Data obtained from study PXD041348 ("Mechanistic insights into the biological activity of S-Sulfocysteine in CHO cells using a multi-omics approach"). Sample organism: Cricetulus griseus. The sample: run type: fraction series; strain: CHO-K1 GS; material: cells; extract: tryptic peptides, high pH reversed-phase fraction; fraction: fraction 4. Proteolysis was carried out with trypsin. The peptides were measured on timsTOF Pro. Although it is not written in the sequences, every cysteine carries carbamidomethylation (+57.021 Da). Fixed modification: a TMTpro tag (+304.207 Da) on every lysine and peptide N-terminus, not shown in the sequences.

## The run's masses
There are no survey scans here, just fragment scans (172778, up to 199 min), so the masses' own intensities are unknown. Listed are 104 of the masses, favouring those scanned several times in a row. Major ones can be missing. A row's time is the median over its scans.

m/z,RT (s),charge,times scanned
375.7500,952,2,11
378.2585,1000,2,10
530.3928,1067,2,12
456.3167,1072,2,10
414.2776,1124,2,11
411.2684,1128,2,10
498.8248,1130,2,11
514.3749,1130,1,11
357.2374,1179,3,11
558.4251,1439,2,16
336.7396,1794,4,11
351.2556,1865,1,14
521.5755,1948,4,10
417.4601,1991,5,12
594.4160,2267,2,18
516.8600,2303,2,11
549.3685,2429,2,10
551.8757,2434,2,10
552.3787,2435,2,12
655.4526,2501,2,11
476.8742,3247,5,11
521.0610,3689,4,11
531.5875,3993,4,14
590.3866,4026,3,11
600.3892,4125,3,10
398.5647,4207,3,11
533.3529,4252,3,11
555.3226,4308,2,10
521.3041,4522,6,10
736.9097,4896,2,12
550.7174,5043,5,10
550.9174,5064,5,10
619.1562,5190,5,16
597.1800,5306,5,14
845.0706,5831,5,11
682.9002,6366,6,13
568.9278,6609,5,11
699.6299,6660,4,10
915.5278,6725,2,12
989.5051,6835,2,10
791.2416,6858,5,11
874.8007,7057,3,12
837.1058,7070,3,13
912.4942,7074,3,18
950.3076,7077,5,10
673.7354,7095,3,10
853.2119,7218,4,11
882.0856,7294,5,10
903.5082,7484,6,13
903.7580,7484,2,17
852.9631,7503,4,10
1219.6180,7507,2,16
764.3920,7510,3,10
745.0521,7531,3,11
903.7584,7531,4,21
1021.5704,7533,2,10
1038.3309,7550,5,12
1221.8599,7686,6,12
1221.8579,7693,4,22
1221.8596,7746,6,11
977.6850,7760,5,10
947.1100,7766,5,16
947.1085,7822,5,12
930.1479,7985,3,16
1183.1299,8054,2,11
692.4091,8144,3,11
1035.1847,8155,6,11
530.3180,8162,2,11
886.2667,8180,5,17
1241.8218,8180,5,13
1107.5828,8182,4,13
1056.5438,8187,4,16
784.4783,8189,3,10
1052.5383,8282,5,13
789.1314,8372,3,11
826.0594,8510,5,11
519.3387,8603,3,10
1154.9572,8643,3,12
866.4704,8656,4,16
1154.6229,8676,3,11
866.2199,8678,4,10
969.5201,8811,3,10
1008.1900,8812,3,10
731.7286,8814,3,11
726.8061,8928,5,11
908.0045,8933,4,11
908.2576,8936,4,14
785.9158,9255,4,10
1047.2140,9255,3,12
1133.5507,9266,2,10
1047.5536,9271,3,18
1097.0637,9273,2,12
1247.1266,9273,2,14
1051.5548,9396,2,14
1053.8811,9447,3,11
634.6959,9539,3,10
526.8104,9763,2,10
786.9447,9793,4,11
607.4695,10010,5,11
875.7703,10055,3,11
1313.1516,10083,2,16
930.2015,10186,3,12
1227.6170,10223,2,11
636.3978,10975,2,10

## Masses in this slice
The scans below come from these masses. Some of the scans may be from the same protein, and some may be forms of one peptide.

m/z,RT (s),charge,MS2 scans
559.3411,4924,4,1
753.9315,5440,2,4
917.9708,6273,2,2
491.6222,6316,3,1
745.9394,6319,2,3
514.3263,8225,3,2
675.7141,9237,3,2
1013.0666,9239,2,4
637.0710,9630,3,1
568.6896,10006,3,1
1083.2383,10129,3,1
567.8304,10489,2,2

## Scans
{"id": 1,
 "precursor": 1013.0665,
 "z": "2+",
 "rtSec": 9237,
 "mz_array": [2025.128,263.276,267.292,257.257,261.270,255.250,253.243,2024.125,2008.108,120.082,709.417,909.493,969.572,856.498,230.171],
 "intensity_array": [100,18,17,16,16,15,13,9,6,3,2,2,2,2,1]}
Peak annotations: 909.493 -> y5 | 709.417 -> b4 | 856.498 -> b5 +F | 969.572 -> b6 +L | 2025.128 -> prec | 120.082 -> imm F
Leading candidate: AFSVFLFNTENK
Chance of being right: 90%

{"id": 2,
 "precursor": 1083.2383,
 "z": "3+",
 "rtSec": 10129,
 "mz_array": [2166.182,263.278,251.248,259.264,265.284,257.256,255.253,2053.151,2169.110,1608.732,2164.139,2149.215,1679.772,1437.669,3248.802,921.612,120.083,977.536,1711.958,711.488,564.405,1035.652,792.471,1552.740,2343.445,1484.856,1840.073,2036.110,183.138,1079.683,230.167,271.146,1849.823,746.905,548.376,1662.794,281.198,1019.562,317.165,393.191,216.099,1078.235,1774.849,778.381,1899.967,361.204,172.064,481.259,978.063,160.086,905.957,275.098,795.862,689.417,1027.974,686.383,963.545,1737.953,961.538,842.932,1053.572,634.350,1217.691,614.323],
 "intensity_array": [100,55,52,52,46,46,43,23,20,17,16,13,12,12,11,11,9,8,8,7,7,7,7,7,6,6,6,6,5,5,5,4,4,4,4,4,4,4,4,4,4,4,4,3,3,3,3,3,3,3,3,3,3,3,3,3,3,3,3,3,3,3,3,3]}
Peak annotations: 564.405 -> y2 +LK | 921.612 -> y5 +PLF | 1035.652 -> y6 +N | 1437.669 -> b10 | 1608.732 -> b12 +NG | 1679.772 -> b13 +A | 1774.849 -> b14-H2O | 120.083 -> imm F
Leading candidate: TPSELECSQTNGALCFINPLFLK
Chance of being right: 90%

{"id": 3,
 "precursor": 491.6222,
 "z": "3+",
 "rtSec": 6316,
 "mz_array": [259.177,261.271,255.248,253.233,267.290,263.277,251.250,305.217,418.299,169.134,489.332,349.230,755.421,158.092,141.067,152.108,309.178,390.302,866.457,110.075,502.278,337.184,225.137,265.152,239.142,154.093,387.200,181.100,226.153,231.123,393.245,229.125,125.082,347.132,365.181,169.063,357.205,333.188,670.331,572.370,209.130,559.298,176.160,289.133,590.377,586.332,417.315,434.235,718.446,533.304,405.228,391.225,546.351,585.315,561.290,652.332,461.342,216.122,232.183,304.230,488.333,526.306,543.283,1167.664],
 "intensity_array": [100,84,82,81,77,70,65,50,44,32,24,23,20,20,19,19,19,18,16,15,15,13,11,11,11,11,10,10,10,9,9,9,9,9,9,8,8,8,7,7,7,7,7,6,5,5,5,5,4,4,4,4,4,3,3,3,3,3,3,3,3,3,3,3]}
Peak annotations: 405.228 -> y3 +VMR | 502.278 -> y4 +P | 559.298 -> y5 +G | 755.421 -> y7 +LT[-18.0106] | 418.299 -> b1 +L | 489.332 -> b2 +A | 590.377 -> b3 +T | 718.446 -> b4 +Q | 158.092 -> y1-NH3 | 289.133 -> y2-NH3 | 866.457 -> y8-NH3 | 572.370 -> b3-H2O | 390.302 -> a1 | 461.342 -> a2
Leading candidate: LATQLT[-18.0106]GPVMR
Chance of being right: 90%

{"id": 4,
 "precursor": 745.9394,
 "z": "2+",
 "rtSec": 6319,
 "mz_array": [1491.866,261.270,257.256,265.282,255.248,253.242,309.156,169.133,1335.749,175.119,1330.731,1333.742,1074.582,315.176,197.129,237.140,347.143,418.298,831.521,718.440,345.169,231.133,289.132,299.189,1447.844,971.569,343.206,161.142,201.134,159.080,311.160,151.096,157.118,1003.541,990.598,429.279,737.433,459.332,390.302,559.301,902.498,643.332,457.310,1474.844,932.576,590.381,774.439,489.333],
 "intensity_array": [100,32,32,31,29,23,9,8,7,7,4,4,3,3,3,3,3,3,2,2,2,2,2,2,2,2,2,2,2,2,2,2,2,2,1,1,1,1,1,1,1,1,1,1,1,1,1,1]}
Compared with scan 3, this peptide measures about 18.02 Da heavier. Shared peaks include that scan's b1, b2, b3, b4 and y5.
Peak annotations: 175.119 -> y1 +R | 559.301 -> y5 | 418.298 -> b1 +L | 489.333 -> b2 +A | 590.381 -> b3 +T | 718.440 -> b4 +Q | 831.521 -> b5 +L | 932.576 -> b6 +T | 289.132 -> y2-NH3 | 971.569 -> b7-H2O | 390.302 -> a1 | 737.433 -> prec-NH3++
Leading candidate: LATQLTGPVMR
Chance of being right: 90%

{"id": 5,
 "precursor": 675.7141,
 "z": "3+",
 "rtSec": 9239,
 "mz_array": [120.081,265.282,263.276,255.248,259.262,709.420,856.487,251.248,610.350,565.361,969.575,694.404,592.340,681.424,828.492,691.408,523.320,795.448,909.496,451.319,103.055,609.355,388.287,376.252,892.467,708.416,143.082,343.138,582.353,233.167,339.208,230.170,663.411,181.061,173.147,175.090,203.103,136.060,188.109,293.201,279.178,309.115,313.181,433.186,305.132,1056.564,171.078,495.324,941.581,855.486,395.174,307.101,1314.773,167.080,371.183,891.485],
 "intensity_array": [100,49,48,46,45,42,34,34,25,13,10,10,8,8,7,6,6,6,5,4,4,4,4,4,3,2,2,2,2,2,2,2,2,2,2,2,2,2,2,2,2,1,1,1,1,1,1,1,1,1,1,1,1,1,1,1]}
The same neutral mass as scan 1, at another charge and at about the same time. Recurring here: that scan's b4, b5, b6 and y5.
Peak annotations: 451.319 -> y1 +K | 565.361 -> y2 +N | 694.404 -> y3 +E | 795.448 -> y4 +T | 909.496 -> y5 +N | 1056.564 -> y6 +F | 376.252 -> b1 +A | 523.320 -> b2 +F | 610.350 -> b3 +S | 709.420 -> b4 +V | 856.487 -> b5 +F | 969.575 -> b6 +L | 891.485 -> y5-H2O | 892.467 -> y5-NH3 | 592.340 -> b3-H2O | 691.408 -> b4-H2O | 495.324 -> a2 | 582.353 -> a3 | 681.424 -> a4 | 828.492 -> a5 | 941.581 -> a6 | 120.081 -> imm F
Leading candidate: AFSVFLFNTENK
Chance of being right: 99%

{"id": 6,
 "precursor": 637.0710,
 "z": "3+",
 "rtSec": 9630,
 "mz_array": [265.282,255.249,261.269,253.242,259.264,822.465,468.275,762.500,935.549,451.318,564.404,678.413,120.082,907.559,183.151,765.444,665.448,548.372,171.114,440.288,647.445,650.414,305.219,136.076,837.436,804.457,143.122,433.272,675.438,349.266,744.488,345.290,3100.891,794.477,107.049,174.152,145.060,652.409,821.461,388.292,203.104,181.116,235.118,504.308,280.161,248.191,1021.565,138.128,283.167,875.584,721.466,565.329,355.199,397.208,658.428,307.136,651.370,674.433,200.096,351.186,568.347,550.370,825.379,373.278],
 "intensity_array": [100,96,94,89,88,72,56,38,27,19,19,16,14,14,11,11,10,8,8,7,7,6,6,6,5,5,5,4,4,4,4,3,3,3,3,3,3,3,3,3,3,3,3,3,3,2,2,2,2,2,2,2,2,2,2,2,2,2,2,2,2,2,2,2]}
Peak annotations: 451.318 -> y1 +K | 564.404 -> y2 +L | 665.448 -> y3 +T | 762.500 -> y4 +P | 875.584 -> y5 +L | 721.466 -> y11++ | 468.275 -> b1 +Y | 565.329 -> b2 +P | 678.413 -> b3 +L | 765.444 -> b4 +S | 822.465 -> b5 +G | 935.549 -> b6 +L | 647.445 -> y3-H2O | 744.488 -> y4-H2O | 804.457 -> b5-H2O | 650.414 -> a3 | 907.559 -> a6 | 355.199 -> int PLSG | 136.076 -> imm Y
Leading candidate: YPLSGLVLPTLK
Chance of being right: 99%

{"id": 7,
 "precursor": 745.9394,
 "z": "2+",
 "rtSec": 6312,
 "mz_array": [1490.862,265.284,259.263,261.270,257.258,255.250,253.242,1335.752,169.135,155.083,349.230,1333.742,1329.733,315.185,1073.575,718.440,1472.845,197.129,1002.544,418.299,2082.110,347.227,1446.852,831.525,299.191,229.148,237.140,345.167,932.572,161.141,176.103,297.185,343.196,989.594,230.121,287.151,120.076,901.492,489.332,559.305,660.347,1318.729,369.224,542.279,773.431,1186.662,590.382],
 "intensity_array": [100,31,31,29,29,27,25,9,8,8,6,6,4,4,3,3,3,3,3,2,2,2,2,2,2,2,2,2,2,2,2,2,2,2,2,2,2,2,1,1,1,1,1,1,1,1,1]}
Same precursor as scan 4 and at about the same time. Recurring here: scan 4's b1, b2, b3, b4, b5, b6 and y5.
Peak annotations: 559.305 -> y5 | 660.347 -> y6 +T | 773.431 -> y7 +L | 901.492 -> y8 +Q | 1002.544 -> y9 +T | 1073.575 -> y10 +A | 418.299 -> b1 +L | 489.332 -> b2 +A | 590.382 -> b3 +T | 718.440 -> b4 +Q | 831.525 -> b5 +L | 932.572 -> b6 +T | 989.594 -> b7 +G | 542.279 -> y5-NH3 | 1490.862 -> prec
Leading candidate: LATQLTGPVMR
Chance of being right: 90%

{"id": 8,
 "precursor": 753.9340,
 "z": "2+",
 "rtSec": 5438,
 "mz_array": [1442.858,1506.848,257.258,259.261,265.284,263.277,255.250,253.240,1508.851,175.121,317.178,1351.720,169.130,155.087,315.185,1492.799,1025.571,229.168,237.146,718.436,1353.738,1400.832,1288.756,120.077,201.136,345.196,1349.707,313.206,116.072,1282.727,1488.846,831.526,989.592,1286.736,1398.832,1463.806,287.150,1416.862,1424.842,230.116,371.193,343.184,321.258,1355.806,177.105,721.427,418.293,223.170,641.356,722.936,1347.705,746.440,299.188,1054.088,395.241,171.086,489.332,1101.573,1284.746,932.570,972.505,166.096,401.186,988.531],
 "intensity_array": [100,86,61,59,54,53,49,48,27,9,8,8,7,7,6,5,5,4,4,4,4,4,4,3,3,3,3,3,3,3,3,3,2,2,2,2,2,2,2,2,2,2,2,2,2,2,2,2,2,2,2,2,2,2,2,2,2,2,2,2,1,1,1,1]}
Against scan 4, the neutral mass is about 15.99 Da heavier. Recurring here: scan 4's b1, b2, b4, b5, b6 and y1.
Peak annotations: 175.121 -> y1 +R | 418.293 -> b1 +L | 489.332 -> b2 +A | 718.436 -> b4 +TQ | 831.526 -> b5 +L | 932.570 -> b6 +T | 989.592 -> b7 +G | 1025.571 -> y10-CH4SO | 1506.848 -> prec
Leading candidate: LATQLTGPVM[+15.9949]R
Chance of being right: 90%

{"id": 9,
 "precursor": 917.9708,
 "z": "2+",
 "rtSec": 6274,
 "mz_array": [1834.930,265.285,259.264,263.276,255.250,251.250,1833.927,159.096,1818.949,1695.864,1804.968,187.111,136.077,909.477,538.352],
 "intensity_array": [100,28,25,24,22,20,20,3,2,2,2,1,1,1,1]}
Peak annotations: 538.352 -> y2 +SK | 1834.930 -> prec | 136.077 -> imm Y
Leading candidate: WNGWGYNDSK
Chance of being right: 60%

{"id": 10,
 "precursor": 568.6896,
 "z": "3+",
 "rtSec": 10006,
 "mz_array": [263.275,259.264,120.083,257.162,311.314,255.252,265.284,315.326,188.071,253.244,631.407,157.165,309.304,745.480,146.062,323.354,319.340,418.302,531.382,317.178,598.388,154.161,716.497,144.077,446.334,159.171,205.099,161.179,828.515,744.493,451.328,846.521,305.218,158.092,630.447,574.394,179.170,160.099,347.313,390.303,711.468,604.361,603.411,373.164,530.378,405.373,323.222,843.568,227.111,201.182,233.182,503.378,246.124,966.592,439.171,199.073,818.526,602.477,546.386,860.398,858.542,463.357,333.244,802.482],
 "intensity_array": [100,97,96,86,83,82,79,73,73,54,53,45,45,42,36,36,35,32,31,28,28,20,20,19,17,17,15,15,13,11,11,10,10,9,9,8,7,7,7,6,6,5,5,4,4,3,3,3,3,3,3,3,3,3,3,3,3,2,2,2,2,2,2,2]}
Peak annotations: 451.328 -> y1 +K | 598.388 -> y2 +F | 711.468 -> y3 +L | 858.542 -> y4 +F | 418.302 -> b1 +I | 531.382 -> b2 +I | 630.447 -> b3 +V | 745.480 -> b4 +D | 846.521 -> b5 +T | 828.515 -> b5-H2O | 390.303 -> a1 | 503.378 -> a2 | 818.526 -> a5 | 120.083 -> imm F
Leading candidate: IIVDTFLFK
Chance of being right: 99%

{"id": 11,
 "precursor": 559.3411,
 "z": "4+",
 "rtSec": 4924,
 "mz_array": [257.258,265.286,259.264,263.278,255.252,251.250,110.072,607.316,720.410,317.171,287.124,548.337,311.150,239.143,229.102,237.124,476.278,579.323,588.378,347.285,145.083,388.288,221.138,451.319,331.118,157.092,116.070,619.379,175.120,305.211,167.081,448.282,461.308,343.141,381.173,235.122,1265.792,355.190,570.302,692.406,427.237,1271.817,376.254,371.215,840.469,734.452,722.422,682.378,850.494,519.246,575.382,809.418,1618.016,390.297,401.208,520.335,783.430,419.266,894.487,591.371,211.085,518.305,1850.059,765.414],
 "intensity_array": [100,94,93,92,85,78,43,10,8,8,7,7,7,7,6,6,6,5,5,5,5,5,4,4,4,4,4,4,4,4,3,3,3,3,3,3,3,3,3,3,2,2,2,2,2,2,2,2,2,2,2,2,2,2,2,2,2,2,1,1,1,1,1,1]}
Peak annotations: 451.319 -> y1 +K | 588.378 -> y2 +H | 476.278 -> b2 +NG | 607.316 -> b3 +M | 720.410 -> b4 +I | 1265.792 -> b6 +LK | 448.282 -> a2 | 579.323 -> a3 | 692.406 -> a4 | 110.072 -> imm H
Leading candidate: NGMILKPHFHK
Chance of being right: 90%

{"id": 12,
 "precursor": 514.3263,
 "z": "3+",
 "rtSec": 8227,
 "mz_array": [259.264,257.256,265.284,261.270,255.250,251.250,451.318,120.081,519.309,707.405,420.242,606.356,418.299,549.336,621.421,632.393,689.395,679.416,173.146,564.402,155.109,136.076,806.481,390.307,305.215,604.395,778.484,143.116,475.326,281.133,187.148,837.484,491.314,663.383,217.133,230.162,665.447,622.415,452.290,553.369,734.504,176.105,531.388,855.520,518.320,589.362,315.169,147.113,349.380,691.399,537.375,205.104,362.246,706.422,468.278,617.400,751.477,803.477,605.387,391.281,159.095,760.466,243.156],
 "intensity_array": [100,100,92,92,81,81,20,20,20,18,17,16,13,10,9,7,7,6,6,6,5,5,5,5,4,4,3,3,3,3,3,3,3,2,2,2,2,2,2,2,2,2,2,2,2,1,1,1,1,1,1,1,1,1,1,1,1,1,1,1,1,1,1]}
Peak annotations: 451.318 -> y1 +K | 564.402 -> y2 +L | 665.447 -> y3 +T | 420.242 -> b1 +D | 519.309 -> b2 +V | 632.393 -> b3 +L | 491.314 -> a2 | 604.395 -> a3 | 120.081 -> imm F | 305.215 -> whole tag
Leading candidate: DVLPFTLK
Chance of being right: 90%
Likely also present: IMGTVLGIK [z=3] - 549.336 -> b2 | 606.356 -> b3 | 621.421 -> y3 | 707.405 -> b4 | 734.504 -> y4

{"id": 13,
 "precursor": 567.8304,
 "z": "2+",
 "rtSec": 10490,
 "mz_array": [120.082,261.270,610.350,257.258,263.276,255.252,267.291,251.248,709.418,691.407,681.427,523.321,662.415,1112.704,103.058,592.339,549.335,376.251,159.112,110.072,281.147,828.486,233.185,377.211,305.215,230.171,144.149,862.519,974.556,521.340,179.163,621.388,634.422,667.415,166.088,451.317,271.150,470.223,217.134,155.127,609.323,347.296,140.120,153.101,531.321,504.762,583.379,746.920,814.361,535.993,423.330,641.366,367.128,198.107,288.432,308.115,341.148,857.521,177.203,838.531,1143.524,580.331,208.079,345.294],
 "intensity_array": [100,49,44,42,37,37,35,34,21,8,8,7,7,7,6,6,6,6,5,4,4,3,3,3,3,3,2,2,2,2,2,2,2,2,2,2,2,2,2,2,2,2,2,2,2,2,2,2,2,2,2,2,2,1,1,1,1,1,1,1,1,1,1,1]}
Against scan 5, the neutral mass is about 890.47 Da lighter. Recurring here: scan 5's b1, b2, b3 and b4. Shifted by that mass: scan 5's y6 to 166.088 (y1 here).
Peak annotations: 166.088 -> y1 +F | 376.251 -> b1 +A | 523.321 -> b2 +F | 610.350 -> b3 +S | 709.418 -> b4 +V | 592.339 -> b3-H2O | 691.407 -> b4-H2O | 681.427 -> a4 | 120.082 -> imm F | 305.215 -> whole tag
Leading candidate: AFSVFLF
Chance of being right: 90%

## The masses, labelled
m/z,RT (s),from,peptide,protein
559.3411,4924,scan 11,NGMILKPHFHK,RPL13
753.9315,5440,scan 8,LATQLTGPVM[+15.9949]R,RPL13
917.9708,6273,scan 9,WNGWGYNDSK (uncertain),"Agps, if the peptide is right"
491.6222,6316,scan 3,LATQLT[-18.0106]GPVMR,RPL13
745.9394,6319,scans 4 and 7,LATQLTGPVMR,RPL13
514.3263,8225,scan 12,DVLPFTLK,Rin2
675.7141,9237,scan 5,AFSVFLFNTENK,Idi1
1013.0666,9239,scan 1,AFSVFLFNTENK,Idi1
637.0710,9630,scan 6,YPLSGLVLPTLK,Agps
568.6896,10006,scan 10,IIVDTFLFK,Idi1
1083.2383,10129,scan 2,TPSELECSQTNGALCFINPLFLK,Rin2
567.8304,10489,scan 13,AFSVFLF,Idi1

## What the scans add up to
- Scans 1, 5, 10 and 13: 3 peptides of Isopentenyl-diphosphate Delta-isomerase 1 (Idi1, G3GR90). These scans cover residues 111-122 and 257-265 of its 285 residues.
- Scans 2 and 12: 2 peptides of Ras and Rab interactor 2 isoform X1 (Rin2, A0A9J7G8E0). These scans cover residues 180-187 and 256-278 of its 901 residues.
- Scans 3, 4, 7, 8 and 11: 2 peptides of Large ribosomal subunit protein eL13 (RPL13, Q9Z313). These scans cover residues 6-16 and 146-156 of its 211 residues.